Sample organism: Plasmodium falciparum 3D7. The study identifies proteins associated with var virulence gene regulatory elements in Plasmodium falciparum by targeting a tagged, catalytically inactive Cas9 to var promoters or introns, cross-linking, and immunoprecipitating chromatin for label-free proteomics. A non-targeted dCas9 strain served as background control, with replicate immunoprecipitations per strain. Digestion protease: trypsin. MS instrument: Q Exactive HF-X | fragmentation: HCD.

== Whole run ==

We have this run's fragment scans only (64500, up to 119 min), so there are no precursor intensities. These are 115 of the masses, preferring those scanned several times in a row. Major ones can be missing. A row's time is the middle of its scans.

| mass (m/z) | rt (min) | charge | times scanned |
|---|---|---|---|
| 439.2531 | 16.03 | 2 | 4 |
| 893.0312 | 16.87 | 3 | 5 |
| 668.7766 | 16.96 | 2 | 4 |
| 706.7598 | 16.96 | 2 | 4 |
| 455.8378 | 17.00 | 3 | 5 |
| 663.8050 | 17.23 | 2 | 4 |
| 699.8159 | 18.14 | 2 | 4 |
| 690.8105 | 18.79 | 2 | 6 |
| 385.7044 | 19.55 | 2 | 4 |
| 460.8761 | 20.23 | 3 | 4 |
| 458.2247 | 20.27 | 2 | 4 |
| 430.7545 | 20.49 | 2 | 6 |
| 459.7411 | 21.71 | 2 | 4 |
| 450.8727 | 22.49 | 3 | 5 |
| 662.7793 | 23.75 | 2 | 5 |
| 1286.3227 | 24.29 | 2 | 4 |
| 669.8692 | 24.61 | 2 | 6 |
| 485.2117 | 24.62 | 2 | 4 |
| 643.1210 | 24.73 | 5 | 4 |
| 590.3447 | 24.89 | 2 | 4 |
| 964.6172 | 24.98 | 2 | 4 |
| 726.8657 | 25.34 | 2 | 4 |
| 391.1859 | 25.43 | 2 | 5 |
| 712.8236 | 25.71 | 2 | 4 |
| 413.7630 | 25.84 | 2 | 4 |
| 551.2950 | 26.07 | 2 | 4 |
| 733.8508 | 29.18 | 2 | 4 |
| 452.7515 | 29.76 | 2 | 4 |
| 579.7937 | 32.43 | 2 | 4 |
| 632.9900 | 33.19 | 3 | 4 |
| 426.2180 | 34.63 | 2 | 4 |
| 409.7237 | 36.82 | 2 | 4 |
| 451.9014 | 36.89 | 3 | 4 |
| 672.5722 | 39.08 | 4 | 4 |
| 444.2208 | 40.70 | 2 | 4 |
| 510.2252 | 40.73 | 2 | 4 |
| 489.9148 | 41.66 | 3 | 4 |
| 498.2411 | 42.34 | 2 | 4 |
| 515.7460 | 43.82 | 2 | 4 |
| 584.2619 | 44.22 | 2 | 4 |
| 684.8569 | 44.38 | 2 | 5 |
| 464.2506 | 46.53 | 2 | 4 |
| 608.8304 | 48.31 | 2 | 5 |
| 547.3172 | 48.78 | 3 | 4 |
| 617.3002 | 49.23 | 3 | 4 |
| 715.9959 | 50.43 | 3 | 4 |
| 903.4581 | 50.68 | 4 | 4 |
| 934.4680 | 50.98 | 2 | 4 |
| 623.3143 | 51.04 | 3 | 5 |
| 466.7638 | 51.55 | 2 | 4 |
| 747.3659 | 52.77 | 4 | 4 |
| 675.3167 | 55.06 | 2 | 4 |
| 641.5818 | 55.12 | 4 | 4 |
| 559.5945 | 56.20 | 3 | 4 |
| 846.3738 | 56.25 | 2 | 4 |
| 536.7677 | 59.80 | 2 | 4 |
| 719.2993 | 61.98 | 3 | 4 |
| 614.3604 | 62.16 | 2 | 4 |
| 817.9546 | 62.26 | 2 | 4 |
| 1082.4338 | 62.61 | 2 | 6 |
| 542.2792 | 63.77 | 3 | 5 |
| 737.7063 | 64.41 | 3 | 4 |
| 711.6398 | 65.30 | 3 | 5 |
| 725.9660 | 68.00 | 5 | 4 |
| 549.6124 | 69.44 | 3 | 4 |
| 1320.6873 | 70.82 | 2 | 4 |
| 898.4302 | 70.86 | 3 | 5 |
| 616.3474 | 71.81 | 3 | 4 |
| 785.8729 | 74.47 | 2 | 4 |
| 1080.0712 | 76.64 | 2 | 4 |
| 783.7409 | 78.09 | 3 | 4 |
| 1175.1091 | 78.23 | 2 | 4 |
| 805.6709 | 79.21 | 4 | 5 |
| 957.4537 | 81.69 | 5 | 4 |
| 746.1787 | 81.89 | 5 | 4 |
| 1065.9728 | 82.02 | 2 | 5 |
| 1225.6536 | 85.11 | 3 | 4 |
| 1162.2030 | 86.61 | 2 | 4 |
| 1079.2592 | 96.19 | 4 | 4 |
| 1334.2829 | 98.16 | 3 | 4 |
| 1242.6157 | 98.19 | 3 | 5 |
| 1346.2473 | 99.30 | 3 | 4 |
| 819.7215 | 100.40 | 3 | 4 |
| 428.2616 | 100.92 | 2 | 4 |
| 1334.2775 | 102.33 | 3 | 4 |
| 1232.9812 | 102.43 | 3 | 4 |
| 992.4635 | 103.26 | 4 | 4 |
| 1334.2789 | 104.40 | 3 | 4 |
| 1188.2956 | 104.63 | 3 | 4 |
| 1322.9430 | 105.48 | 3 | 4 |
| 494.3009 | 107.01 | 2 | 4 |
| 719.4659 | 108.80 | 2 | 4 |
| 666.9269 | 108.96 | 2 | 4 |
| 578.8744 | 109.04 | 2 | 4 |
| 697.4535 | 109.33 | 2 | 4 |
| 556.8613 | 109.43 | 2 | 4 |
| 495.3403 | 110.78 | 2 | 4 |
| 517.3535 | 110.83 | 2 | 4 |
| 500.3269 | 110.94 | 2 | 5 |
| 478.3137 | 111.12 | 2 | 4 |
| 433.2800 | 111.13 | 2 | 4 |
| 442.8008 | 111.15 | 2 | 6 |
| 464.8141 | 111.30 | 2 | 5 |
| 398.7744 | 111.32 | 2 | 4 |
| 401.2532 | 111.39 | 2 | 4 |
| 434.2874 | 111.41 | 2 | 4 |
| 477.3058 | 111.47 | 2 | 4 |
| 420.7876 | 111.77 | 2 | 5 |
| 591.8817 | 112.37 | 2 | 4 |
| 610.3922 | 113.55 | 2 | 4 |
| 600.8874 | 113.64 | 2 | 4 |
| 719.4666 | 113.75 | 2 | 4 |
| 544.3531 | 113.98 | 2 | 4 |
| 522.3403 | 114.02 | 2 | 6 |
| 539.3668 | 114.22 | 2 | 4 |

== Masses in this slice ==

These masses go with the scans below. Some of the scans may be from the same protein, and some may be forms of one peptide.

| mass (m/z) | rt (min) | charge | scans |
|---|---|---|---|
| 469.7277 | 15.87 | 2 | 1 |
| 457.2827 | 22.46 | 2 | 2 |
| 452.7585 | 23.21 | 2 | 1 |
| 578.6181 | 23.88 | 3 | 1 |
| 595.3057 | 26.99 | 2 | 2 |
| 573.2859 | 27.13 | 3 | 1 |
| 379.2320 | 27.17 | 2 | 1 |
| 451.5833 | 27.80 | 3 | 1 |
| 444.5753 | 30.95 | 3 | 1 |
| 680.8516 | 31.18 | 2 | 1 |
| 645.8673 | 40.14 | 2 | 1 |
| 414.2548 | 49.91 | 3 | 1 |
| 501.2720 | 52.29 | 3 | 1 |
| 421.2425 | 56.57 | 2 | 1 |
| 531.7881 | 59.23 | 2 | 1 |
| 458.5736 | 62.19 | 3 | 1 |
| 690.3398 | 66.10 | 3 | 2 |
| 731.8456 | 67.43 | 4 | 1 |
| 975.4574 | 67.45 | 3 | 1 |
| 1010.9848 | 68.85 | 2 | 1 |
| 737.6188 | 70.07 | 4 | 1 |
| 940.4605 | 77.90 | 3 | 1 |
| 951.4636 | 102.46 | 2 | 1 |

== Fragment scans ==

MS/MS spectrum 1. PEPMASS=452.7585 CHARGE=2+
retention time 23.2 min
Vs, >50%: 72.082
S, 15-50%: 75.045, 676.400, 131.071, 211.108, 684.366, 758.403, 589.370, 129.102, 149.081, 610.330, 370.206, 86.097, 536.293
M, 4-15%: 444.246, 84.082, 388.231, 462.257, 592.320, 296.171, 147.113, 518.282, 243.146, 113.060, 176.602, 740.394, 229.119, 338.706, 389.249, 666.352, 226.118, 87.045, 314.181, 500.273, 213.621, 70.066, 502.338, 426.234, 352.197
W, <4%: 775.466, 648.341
ID: (ac)-SVSSINKK [99%]
Protein: non-specific serine/threonine protein kinase (PF3D7_1108400, Q8IIR9)
Fragment assignments:
147.113 → y1 +K
389.249 → y3 +NK
502.338 → y4 +I
589.370 → y5 +S
676.400 → y6 +S
338.706 → y6++
775.466 → y7 +V
388.231 → y7++
229.119 → b2 +(ac)-SV
758.403 → b7
129.102 → y1-H2O
211.108 → b2-H2O
740.394 → b7-H2O
444.246 → p-NH3++
243.146 → int NK
72.082 → imm. V
84.082 → imm. K-NH3
86.097 → imm. L/I

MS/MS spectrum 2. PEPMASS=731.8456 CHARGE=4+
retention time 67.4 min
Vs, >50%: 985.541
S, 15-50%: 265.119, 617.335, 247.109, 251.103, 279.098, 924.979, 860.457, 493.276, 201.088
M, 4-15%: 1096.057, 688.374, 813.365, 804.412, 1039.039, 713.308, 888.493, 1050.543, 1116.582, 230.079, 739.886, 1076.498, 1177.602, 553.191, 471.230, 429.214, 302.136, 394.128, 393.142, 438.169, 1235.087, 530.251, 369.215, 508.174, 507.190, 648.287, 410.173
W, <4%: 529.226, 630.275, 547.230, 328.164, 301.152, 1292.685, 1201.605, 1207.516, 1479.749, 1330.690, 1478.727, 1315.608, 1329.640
ID: EYYDYDNLELQWNKPNRYEIMK [90%]
Protein: non-specific serine/threonine protein kinase (PF3D7_1108400, Q8IIR9)
Fragment assignments:
1050.543 → y8
1292.685 → y10 +NK
739.886 → y11++ +W
860.457 → y13++ +LQ
924.979 → y14++ +E
1096.057 → y17++ +DNL
438.169 → b3-H2O
553.191 → b4-H2O
1315.608 → b20-NH3++
265.119 → a2
393.142 → int YDN
394.128 → int DYD

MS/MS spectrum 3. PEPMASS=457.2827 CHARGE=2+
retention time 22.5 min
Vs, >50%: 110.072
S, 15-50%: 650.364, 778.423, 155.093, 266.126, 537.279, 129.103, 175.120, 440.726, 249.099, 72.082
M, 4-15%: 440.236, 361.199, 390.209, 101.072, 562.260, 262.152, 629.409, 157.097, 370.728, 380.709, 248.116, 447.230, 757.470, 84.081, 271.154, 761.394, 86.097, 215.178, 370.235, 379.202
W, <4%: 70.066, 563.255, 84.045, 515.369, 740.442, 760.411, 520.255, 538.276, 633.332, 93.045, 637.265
ID: GVQNIVKR [95%]
Protein: Transformer-2 protein homolog beta, putative (PF3D7_1002400.1, Q8IK12)
Fragment assignments:
175.120 → y1 +R
515.369 → y4 +IVK
629.409 → y5 +N
757.470 → y6 +Q
157.097 → b2 +GV
740.442 → y6-NH3
370.728 → y6-NH3++
129.103 → a2
72.082 → imm. V
84.045 → imm. Q-NH3
84.081 → imm. K-NH3
86.097 → imm. L/I
101.072 → imm. Q

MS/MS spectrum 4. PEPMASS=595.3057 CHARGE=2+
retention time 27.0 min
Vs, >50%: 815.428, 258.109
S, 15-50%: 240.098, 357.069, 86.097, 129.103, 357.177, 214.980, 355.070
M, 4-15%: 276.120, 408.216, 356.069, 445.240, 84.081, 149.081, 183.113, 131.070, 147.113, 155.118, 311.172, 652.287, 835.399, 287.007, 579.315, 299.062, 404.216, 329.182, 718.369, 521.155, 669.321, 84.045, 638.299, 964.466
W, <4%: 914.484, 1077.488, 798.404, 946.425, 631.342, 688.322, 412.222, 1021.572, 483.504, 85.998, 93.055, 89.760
ID: SSTVPSNIQEK [99%]
Protein: EF-hand calcium-binding domain-containing protein, putative (PF3D7_1463900, Q8IKJ8)
Fragment assignments:
147.113 → y1 +K
404.216 → y3 +QE
631.342 → y5 +NI
718.369 → y6 +S
815.428 → y7 +P
408.216 → y7++
914.484 → y8 +V
276.120 → b3 +SST
129.103 → y1-H2O
798.404 → y7-NH3
258.109 → b3-H2O
357.177 → b4-H2O
412.222 → int PSNI
669.321 → int PSNIQE
84.045 → imm. E-H2O
84.081 → imm. K-NH3
86.097 → imm. L/I

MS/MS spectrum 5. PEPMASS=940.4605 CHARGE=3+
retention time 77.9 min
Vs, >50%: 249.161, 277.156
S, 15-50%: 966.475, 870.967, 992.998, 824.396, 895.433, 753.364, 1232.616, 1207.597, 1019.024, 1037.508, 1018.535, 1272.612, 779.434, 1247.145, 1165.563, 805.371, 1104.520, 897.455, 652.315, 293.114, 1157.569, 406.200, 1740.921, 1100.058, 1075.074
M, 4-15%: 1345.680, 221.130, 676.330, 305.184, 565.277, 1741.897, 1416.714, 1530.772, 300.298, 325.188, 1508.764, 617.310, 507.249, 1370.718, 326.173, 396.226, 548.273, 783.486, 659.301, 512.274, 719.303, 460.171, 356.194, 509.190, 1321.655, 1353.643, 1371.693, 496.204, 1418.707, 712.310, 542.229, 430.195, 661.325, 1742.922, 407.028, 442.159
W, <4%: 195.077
ID: IYETDNVDEPLNAIKEAVEQNESAK [99%]
Protein: Hexose transporter 1 (HT1, Q7KWJ5)
Fragment assignments:
305.184 → y3 +SAK
548.273 → y5 +NE
676.330 → y6 +Q
805.371 → y7 +E
1104.520 → y10 +EAV
1232.616 → y11 +K
1345.680 → y12 +I
1416.714 → y13 +A
1530.772 → y14 +N
1740.921 → y16 +PL
870.967 → y16++
992.998 → y18++ +DE
1207.597 → y22++
1353.643 → y24++ +YE
277.156 → b2 +IY
406.200 → b3 +E
507.249 → b4 +T
659.301 → y6-NH3
249.161 → a2
293.114 → int YE
325.188 → int PLN
396.226 → int PLNA
430.195 → int TDNV
460.171 → int ETDN
509.190 → int YETD

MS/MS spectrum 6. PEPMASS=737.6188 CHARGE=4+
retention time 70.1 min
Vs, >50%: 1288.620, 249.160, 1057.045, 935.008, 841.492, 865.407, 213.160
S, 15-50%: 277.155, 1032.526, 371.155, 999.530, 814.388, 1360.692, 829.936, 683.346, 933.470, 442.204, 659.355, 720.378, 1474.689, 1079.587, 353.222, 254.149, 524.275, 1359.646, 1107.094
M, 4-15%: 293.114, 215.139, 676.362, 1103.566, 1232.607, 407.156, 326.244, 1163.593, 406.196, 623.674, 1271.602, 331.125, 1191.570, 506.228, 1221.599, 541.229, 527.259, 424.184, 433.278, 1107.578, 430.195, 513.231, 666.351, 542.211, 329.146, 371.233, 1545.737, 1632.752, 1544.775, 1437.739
Compared with scan 5, this peptide measures about 128.09 Da heavier. The peaks in common include that scan's b2 and b3. Shifted by that mass: scan 5's y3 to 433.278 (y4 here), y5 to 676.362 (y6 here), y7 to 933.470 (y8 here), y10 to 1232.607 (y11 here), y11 to 1360.692 (y12 here).
ID: IYETDNVDEPLNAIKEAVEQNESAKK [99%]
Protein: Hexose transporter 1 (HT1, Q7KWJ5)
Fragment assignments:
433.278 → y4
676.362 → y6 +NE
933.470 → y8 +EQ
1032.526 → y9 +V
1103.566 → y10 +A
1232.607 → y11 +E
1360.692 → y12 +K
829.936 → y15++ +NAI
935.008 → y17++ +PL
623.674 → y17+++
999.530 → y18++ +E
1057.045 → y19++ +D
1163.593 → y21++ +NV
277.155 → b2 +IY
406.196 → b3 +E
1474.689 → b13
1271.602 → b11-H2O
249.160 → a2
293.114 → int YE
329.146 → int DNV
331.125 → int TDN
430.195 → int TDNV

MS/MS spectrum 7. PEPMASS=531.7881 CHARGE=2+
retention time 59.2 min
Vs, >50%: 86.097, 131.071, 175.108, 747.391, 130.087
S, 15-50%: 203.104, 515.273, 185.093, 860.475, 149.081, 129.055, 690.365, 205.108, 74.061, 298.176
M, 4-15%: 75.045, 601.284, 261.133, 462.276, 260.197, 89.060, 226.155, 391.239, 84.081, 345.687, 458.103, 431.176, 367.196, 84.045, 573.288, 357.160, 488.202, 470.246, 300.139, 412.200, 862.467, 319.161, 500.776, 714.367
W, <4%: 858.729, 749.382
ID: TTLGPMAMLK [99%]
Protein: T-complex protein 1 subunit gamma (PF3D7_1229500, Q8I5C4)
Fragment assignments:
260.197 → y2 +LK
391.239 → y3 +M
462.276 → y4 +A
690.365 → y6 +PM
345.687 → y6++
747.391 → y7 +G
860.475 → y8 +L
203.104 → b2 +TT
130.087 → y1-NH3
185.093 → b2-H2O
298.176 → b3-H2O
74.061 → a1
175.108 → a2
300.139 → int PMA
357.160 → int GPMA
431.176 → int PMAM
84.081 → imm. K-NH3
86.097 → imm. L/I

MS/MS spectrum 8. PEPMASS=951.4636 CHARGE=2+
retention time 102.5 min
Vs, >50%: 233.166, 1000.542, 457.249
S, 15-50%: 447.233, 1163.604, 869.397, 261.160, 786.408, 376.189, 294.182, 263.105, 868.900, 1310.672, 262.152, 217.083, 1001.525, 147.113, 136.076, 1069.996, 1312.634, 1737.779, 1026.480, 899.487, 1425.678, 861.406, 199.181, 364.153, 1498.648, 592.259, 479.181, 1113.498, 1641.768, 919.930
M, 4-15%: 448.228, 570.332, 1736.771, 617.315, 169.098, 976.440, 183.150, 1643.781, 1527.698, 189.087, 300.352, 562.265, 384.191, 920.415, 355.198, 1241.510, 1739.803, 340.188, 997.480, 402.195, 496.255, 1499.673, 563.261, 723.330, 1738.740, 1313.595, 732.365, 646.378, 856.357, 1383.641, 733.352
ID: LFDTDFYTISEIYFK [99%]
Protein: Eukaryotic translation initiation factor 3 subunit L (PF3D7_0612100, C6KSW5)
Fragment assignments:
147.113 → y1 +K
294.182 → y2 +F
457.249 → y3 +Y
570.332 → y4 +I
786.408 → y6 +SE
899.487 → y7 +I
1000.542 → y8 +T
1163.604 → y9 +Y
1310.672 → y10 +F
1425.678 → y11 +D
1641.768 → y13 +DT
261.160 → b2 +LF
376.189 → b3 +D
592.259 → b5 +TD
233.166 → a2
189.087 → int DT-CO
217.083 → int DT
263.105 → int FD
364.153 → int FDT
479.181 → int FDTD
136.076 → imm. Y

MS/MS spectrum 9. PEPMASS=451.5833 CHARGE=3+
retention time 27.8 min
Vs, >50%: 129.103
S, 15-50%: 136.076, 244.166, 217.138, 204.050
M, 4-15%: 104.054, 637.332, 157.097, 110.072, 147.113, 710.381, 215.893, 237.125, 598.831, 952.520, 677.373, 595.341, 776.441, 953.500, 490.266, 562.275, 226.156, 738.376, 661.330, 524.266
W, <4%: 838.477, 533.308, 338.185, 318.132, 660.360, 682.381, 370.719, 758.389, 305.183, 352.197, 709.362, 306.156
ID: GVMINKDITHPK [99%]
Protein: T-complex protein 1 subunit gamma (PF3D7_1229500, Q8I5C4)
Fragment assignments:
147.113 → y1 +K
244.166 → y2 +P
710.381 → y6
838.477 → y7 +K
952.520 → y8 +N
533.308 → y9++ +I
598.831 → y10++ +M
157.097 → b2 +GV
758.389 → b7
226.156 → y2-H2O
129.103 → a2
352.197 → int ITH
104.054 → imm. M
110.072 → imm. H

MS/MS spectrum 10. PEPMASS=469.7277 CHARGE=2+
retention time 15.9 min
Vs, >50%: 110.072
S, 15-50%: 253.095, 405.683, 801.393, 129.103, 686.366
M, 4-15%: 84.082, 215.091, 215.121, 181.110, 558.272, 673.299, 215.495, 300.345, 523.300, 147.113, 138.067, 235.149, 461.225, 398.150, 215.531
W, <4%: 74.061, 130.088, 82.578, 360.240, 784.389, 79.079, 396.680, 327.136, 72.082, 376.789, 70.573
ID: HDYYGRK [99%]
Protein: Transformer-2 protein homolog beta, putative (PF3D7_1002400.1, Q8IK12)
Fragment assignments:
147.113 → y1 +K
360.240 → y3 +GR
523.300 → y4 +Y
686.366 → y5 +Y
801.393 → y6 +D
253.095 → b2 +HD
396.680 → b6++
129.103 → y1-H2O
130.088 → y1-NH3
398.150 → b3-H2O
327.136 → int YY
84.082 → imm. K-NH3
110.072 → imm. H

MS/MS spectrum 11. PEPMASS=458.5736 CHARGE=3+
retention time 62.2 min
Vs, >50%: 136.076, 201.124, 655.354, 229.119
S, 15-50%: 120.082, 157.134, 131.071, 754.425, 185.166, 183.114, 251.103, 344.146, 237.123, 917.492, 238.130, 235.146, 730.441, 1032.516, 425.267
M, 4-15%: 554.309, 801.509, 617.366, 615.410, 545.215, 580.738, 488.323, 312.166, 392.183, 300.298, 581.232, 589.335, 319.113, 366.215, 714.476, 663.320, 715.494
ID: LDLDYVTEHIR [99%]
Protein: Plasmodium RESA N-terminal domain-containing protein (PF3D7_1401600, Q8IM73)
Fragment assignments:
425.267 → y3 +HIR
554.309 → y4 +E
655.354 → y5 +T
754.425 → y6 +V
917.492 → y7 +Y
1032.516 → y8 +D
229.119 → b2 +LD
201.124 → a2
344.146 → int DLD
392.183 → int LDY
136.076 → imm. Y

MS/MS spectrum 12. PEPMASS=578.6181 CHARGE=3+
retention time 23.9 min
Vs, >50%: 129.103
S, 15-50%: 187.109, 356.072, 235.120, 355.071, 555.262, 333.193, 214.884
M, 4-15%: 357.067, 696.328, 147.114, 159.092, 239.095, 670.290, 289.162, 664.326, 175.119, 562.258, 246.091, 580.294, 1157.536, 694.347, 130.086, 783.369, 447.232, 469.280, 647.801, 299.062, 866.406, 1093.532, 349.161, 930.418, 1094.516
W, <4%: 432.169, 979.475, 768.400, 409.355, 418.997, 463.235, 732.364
ID: DVKPHNIM(ox)IDHENR [99%]
Protein: non-specific serine/threonine protein kinase (PF3D7_1108400, Q8IIR9)
Fragment assignments:
175.119 → y1 +R
289.162 → y2 +N
555.262 → y4 +HE
670.290 → y5 +D
783.369 → y6 +I
930.418 → y7 +M(ox)
1157.536 → y9 +NI
647.801 → y10++ +H
696.328 → y11++ +P
866.406 → y7-CH4SO
1093.532 → y9-CH4SO
664.326 → y11-CH4SO++
187.109 → a2
349.161 → int PHN

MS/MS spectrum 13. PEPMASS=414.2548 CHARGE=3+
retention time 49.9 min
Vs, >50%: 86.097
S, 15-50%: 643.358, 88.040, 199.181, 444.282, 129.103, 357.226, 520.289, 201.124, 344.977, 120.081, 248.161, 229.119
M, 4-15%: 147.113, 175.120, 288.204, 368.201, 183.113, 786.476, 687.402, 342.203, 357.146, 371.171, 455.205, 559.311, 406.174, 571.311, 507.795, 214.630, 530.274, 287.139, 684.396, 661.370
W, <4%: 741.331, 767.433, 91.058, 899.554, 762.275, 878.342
ID: LLDIVKDPVTK [99%]
Protein: non-specific serine/threonine protein kinase (PF3D7_1108400, Q8IIR9)
Fragment assignments:
147.113 → y1 +K
248.161 → y2 +T
444.282 → y4 +PV
559.311 → y5 +D
687.402 → y6 +K
786.476 → y7 +V
899.554 → y8 +I
507.795 → y9++ +D
342.203 → b3 +LLD
129.103 → y1-H2O
199.181 → a2
86.097 → imm. L/I
88.040 → imm. D

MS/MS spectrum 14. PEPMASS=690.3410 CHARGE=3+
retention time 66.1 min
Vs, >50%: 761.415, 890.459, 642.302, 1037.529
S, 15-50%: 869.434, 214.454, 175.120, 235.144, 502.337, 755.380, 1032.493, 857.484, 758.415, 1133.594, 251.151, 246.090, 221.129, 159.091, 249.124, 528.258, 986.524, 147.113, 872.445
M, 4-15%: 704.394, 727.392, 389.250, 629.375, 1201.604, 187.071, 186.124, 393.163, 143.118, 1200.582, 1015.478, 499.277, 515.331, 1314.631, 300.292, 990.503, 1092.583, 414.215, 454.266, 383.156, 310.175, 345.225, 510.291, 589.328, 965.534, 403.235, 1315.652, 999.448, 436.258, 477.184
ID: HIYNNLNYFEGSDITLR [99%]
Protein: V-type proton ATPase subunit a, putative (PF3D7_0806800, Q8IAQ8)
Fragment assignments:
175.120 → y1 +R
389.250 → y3 +TL
502.337 → y4 +I
704.394 → y6 +SD
761.415 → y7 +G
890.459 → y8 +E
1037.529 → y9 +F
1200.582 → y10 +Y
1314.631 → y11 +N
251.151 → b2 +HI
414.215 → b3 +Y
528.258 → b4 +N
642.302 → b5 +N
755.380 → b6 +L
869.434 → b7 +N
1032.493 → b8 +Y
186.124 → y3-H2O++
872.445 → y8-H2O
1015.478 → b8-NH3
727.392 → a6
187.071 → int EG

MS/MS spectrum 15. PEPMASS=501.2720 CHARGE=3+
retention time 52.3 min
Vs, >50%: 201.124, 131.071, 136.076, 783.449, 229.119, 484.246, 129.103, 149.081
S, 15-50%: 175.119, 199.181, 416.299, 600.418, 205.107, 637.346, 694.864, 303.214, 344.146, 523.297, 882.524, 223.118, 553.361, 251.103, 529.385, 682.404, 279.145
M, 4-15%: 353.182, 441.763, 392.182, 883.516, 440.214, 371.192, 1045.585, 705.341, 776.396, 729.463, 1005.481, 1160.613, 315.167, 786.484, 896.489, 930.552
Relative to scan 11, this peptide measures about 128.10 Da heavier. Recurring here: that scan's b2. Moved by the same mass: scan 11's y3 to 553.361 (y4 here), y4 to 682.404 (y5 here), y5 to 783.449 (y6 here), y6 to 882.524 (y7 here), y7 to 1045.585 (y8 here).
ID: LDLDYVTEHIRK [99%]
Protein: Plasmodium RESA N-terminal domain-containing protein (PF3D7_1401600, Q8IM73)
Fragment assignments:
303.214 → y2 +RK
416.299 → y3 +I
553.361 → y4 +H
682.404 → y5 +E
783.449 → y6 +T
882.524 → y7 +V
441.763 → y7++
1045.585 → y8 +Y
523.297 → y8++
1160.613 → y9 +D
637.346 → y10++ +L
694.864 → y11++ +D
229.119 → b2 +LD
129.103 → y1-H2O
201.124 → a2
344.146 → int DLD
392.182 → int LDY
136.076 → imm. Y

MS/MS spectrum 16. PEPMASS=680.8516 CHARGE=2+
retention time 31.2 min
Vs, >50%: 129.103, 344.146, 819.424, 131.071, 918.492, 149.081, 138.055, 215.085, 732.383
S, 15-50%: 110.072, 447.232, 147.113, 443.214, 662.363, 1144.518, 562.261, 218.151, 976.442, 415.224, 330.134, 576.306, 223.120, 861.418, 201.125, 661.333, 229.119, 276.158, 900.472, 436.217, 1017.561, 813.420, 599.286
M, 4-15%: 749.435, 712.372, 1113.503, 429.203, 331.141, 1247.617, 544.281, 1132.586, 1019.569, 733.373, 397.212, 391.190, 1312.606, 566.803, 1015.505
ID: IDDVVSGVGKDEK [99%]
Protein: T-complex protein 1 subunit gamma (PF3D7_1229500, Q8I5C4)
Fragment assignments:
147.113 → y1 +K
276.158 → y2 +E
391.190 → y3 +D
576.306 → y5 +GK
732.383 → y7 +GV
819.424 → y8 +S
918.492 → y9 +V
1017.561 → y10 +V
1132.586 → y11 +D
566.803 → y11++
1247.617 → y12 +D
229.119 → b2 +ID
344.146 → b3 +D
443.214 → b4 +V
129.103 → y1-H2O
900.472 → y9-H2O
599.286 → b12-NH3++
201.125 → a2
330.134 → int DDV
429.203 → int DDVV

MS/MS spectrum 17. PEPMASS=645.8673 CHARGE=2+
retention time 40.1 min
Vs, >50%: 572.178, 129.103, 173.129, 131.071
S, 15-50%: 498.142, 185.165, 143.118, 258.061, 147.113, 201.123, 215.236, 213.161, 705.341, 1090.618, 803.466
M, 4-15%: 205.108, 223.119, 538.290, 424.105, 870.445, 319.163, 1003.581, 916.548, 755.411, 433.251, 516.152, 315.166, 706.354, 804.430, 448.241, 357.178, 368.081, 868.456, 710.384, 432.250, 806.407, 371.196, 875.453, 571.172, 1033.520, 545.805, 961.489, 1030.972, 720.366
ID: SLSSIDVNSLKK [90%]
Protein: EF-hand calcium-binding domain-containing protein, putative (PF3D7_1463900, Q8IKJ8)
Fragment assignments:
147.113 → y1 +K
803.466 → y7
916.548 → y8 +I
1003.581 → y9 +S
1090.618 → y10 +S
545.805 → y10++
201.123 → b2 +SL
129.103 → y1-H2O
357.178 → b4-H2O
173.129 → a2
315.166 → int NSL

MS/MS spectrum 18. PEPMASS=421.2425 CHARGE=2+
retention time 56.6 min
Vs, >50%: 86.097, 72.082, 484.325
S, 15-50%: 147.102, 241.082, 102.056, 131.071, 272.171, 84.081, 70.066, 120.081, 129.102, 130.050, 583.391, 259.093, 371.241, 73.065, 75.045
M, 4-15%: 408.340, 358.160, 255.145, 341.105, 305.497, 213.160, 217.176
ID: (ac)-SEVIVPR [99%]
Protein: Ubiquitin-conjugating enzyme E2, putative (PF3D7_0305700, O97241)
Fragment assignments:
272.171 → y2 +PR
371.241 → y3 +V
484.325 → y4 +I
583.391 → y5 +V
130.050 → b1 +(ac)-S
259.093 → b2 +E
358.160 → b3 +V
255.145 → y2-NH3
241.082 → b2-H2O
102.056 → a1
213.160 → int VI
70.066 → imm. P
72.082 → imm. V
86.097 → imm. L/I

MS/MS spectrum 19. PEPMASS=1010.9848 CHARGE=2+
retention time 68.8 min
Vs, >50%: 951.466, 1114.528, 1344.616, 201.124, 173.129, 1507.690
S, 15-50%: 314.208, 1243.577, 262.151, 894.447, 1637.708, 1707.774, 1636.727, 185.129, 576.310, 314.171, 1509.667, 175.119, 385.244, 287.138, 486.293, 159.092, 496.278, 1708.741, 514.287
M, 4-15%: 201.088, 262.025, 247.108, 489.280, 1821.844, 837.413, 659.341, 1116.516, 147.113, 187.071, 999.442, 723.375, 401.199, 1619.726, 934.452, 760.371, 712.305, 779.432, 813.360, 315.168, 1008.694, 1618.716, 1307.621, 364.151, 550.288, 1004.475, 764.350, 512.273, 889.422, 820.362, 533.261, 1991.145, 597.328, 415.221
ID: TVLAEYTEYGGNFSNISR [99%]
Protein: SNARE protein, putative (PF3D7_1303200.1, Q8IET3)
Fragment assignments:
175.119 → y1 +R
262.151 → y2 +S
489.280 → y4 +NI
576.310 → y5 +S
723.375 → y6 +F
837.413 → y7 +N
894.447 → y8 +G
951.466 → y9 +G
1114.528 → y10 +Y
1243.577 → y11 +E
1344.616 → y12 +T
1507.690 → y13 +Y
1636.727 → y14 +E
1707.774 → y15 +A
201.124 → b2 +TV
314.208 → b3 +L
385.244 → b4 +A
514.287 → b5 +E
1618.716 → y14-H2O
496.278 → b5-H2O
659.341 → b6-H2O
889.422 → b8-H2O
173.129 → a2
486.293 → a5
185.129 → int LA
201.088 → int AE
314.171 → int LAE
315.168 → int SNI
364.151 → int AEY
1619.726 → y14-H2O isotope

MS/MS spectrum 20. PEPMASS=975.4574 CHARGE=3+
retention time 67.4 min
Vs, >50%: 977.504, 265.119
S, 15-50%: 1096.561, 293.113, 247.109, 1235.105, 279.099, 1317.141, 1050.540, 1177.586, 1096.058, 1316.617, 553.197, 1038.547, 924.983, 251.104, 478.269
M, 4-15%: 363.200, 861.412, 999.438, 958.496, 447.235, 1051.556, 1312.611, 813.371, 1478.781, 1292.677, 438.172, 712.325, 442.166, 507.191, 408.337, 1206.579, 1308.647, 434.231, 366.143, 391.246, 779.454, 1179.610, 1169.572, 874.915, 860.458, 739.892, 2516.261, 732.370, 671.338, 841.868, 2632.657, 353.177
Same neutral mass as scan 2, in a different charge state and at about the same time. Recurring here: that scan's y8, y10, y11++, y13++, y14++ and y17++.
ID: EYYDYDNLELQWNKPNRYEIMK [90%]
Protein: non-specific serine/threonine protein kinase (PF3D7_1108400, Q8IIR9)
Fragment assignments:
391.246 → y3 +IMK
1050.540 → y8
1292.677 → y10 +NK
1478.781 → y11 +W
739.892 → y11++
860.458 → y13++ +LQ
924.983 → y14++ +E
1038.547 → y16++ +NL
1096.058 → y17++ +D
1177.586 → y18++ +Y
1235.105 → y19++ +D
1316.617 → y20++ +Y
293.113 → b2 +EY
438.172 → b3-H2O
553.197 → b4-H2O
265.119 → a2
251.104 → int YD-CO
279.099 → int YD
442.166 → int YYD
1096.561 → y17++ isotope

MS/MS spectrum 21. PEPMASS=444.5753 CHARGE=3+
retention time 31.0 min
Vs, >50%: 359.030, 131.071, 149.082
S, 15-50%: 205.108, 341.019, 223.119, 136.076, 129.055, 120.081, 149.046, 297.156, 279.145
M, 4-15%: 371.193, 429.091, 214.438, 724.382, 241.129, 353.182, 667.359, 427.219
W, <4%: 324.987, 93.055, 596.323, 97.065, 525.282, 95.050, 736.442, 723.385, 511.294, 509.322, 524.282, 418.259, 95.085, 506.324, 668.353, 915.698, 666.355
ID: FYADVNIHKPK [60%]
Protein: non-specific serine/threonine protein kinase (PF3D7_1108400, Q8IIR9), if the peptide is right
Fragment assignments:
509.322 → y4
736.442 → y6 +NI
418.259 → y7++ +V
511.294 → y9++ +AD
666.355 → p++
120.081 → imm. F
136.076 → imm. Y

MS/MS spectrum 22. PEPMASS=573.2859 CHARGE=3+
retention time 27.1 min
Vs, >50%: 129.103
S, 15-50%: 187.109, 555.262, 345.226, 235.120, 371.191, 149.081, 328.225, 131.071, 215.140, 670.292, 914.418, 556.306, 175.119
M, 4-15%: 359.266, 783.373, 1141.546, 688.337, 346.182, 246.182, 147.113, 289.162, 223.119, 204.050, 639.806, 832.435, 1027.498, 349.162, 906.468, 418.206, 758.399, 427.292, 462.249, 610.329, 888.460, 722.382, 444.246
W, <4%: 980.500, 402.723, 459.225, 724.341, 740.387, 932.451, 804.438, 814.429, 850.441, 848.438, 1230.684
Against scan 12, this peptide measures about 16.00 Da lighter. Recurring here: that scan's y1, y2, y4, y5 and y6. Moved by the same mass, divided by the ion's charge: that scan's y7 to 914.418, y9 to 1141.546, y10++ to 639.806, y11++ to 688.337.
ID: DVKPHNIMIDHENR [99%]
Protein: non-specific serine/threonine protein kinase (PF3D7_1108400, Q8IIR9)
Fragment assignments:
175.119 → y1 +R
289.162 → y2 +N
418.206 → y3 +E
555.262 → y4 +H
670.292 → y5 +D
783.373 → y6 +I
914.418 → y7 +M
1027.498 → y8 +I
1141.546 → y9 +N
639.806 → y10++ +H
688.337 → y11++ +P
459.225 → y11+++
346.182 → b6++
804.438 → b7 +I
402.723 → b7++
187.109 → a2
349.162 → int PHN
462.249 → int PHNI

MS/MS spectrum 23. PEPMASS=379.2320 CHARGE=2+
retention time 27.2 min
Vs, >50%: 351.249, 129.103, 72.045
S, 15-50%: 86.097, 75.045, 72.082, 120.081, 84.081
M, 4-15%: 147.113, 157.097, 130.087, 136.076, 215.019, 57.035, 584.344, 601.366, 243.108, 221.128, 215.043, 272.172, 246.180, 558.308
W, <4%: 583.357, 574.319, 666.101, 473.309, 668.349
Against scan 3, the neutral mass is about 156.10 Da lighter. The peaks in common include scan 3's b2. Moved by the same mass: that scan's y5 to 473.309 (y4 here), y6 to 601.366 (y5 here).
ID: GVQNIVK [80%]
Protein: Transformer-2 protein homolog beta, putative (PF3D7_1002400.1, Q8IK12), if the peptide is right
Fragment assignments:
147.113 → y1 +K
246.180 → y2 +V
473.309 → y4 +NI
601.366 → y5 +Q
157.097 → b2 +GV
130.087 → y1-NH3
584.344 → y5-NH3
129.103 → a2
72.082 → imm. V
84.081 → imm. K-NH3
86.097 → imm. L/I

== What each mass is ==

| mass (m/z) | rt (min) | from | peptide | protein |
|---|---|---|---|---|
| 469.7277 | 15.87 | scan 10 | HDYYGRK | Transformer-2 protein homolog beta, putative (Q8IK12) |
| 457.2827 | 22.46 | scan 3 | GVQNIVKR | Transformer-2 protein homolog beta, putative (Q8IK12) |
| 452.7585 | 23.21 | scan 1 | (ac)-SVSSINKK | non-specific serine/threonine protein kinase (Q8IIR9) |
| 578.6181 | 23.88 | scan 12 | DVKPHNIM(ox)IDHENR | non-specific serine/threonine protein kinase (Q8IIR9) |
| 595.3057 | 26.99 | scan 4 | SSTVPSNIQEK | EF-hand calcium-binding domain-containing protein, putative (Q8IKJ8) |
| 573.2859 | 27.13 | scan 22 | DVKPHNIMIDHENR | non-specific serine/threonine protein kinase (Q8IIR9) |
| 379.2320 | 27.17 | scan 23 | GVQNIVK (uncertain) | Transformer-2 protein homolog beta, putative (Q8IK12), if the peptide is right |
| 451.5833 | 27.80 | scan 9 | GVMINKDITHPK | T-complex protein 1 subunit gamma (Q8I5C4) |
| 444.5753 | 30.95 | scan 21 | FYADVNIHKPK (uncertain) | non-specific serine/threonine protein kinase (Q8IIR9), if the peptide is right |
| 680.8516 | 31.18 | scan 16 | IDDVVSGVGKDEK | T-complex protein 1 subunit gamma (Q8I5C4) |
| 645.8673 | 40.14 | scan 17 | SLSSIDVNSLKK | EF-hand calcium-binding domain-containing protein, putative (Q8IKJ8) |
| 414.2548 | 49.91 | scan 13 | LLDIVKDPVTK | non-specific serine/threonine protein kinase (Q8IIR9) |
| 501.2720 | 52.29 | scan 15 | LDLDYVTEHIRK | Plasmodium RESA N-terminal domain-containing protein (Q8IM73) |
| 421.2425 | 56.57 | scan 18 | (ac)-SEVIVPR | Ubiquitin-conjugating enzyme E2, putative (O97241) |
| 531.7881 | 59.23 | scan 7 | TTLGPMAMLK | T-complex protein 1 subunit gamma (Q8I5C4) |
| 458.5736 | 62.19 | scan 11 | LDLDYVTEHIR | Plasmodium RESA N-terminal domain-containing protein (Q8IM73) |
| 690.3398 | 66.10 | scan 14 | HIYNNLNYFEGSDITLR | V-type proton ATPase subunit a, putative (Q8IAQ8) |
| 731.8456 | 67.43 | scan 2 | EYYDYDNLELQWNKPNRYEIMK | non-specific serine/threonine protein kinase (Q8IIR9) |
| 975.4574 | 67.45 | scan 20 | EYYDYDNLELQWNKPNRYEIMK | non-specific serine/threonine protein kinase (Q8IIR9) |
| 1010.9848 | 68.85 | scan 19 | TVLAEYTEYGGNFSNISR | SNARE protein, putative (Q8IET3) |
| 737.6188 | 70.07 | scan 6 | IYETDNVDEPLNAIKEAVEQNESAKK | HT1 |
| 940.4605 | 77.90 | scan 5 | IYETDNVDEPLNAIKEAVEQNESAK | HT1 |
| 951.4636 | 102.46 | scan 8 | LFDTDFYTISEIYFK | Eukaryotic translation initiation factor 3 subunit L (C6KSW5) |

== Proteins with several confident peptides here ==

- Scans 1, 2, 12, 13, 20 and 22: 4 peptides of non-specific serine/threonine protein kinase (PF3D7_1108400, Q8IIR9). These scans cover residues 2-9, 26-47, 101-111 and 160-173 of its 335 residues. Scan 21 may belong here too.
- Scans 3 and 10: 2 peptides of Transformer-2 protein homolog beta, putative (PF3D7_1002400.1, Q8IK12). These scans cover residues 111-118 and 123-129 of its 248 residues. Scan 23 may belong here too.
- Scans 4 and 17: 2 peptides of EF-hand calcium-binding domain-containing protein, putative (PF3D7_1463900, Q8IKJ8). These scans cover residues 901-911 and 1003-1014 of its 1071 residues.
- Scans 5 and 6: 2 peptides of Hexose transporter 1 (HT1, Q7KWJ5). These scans cover residues 252-277 of its 504 residues.
- Scans 7, 9 and 16: 3 peptides of T-complex protein 1 subunit gamma (PF3D7_1229500, Q8I5C4). These scans cover residues 40-49, 219-230 and 521-533 of its 542 residues.
- Scans 11 and 15: 2 peptides of Plasmodium RESA N-terminal domain-containing protein (PF3D7_1401600, Q8IM73). These scans cover residues 317-328 of its 478 residues.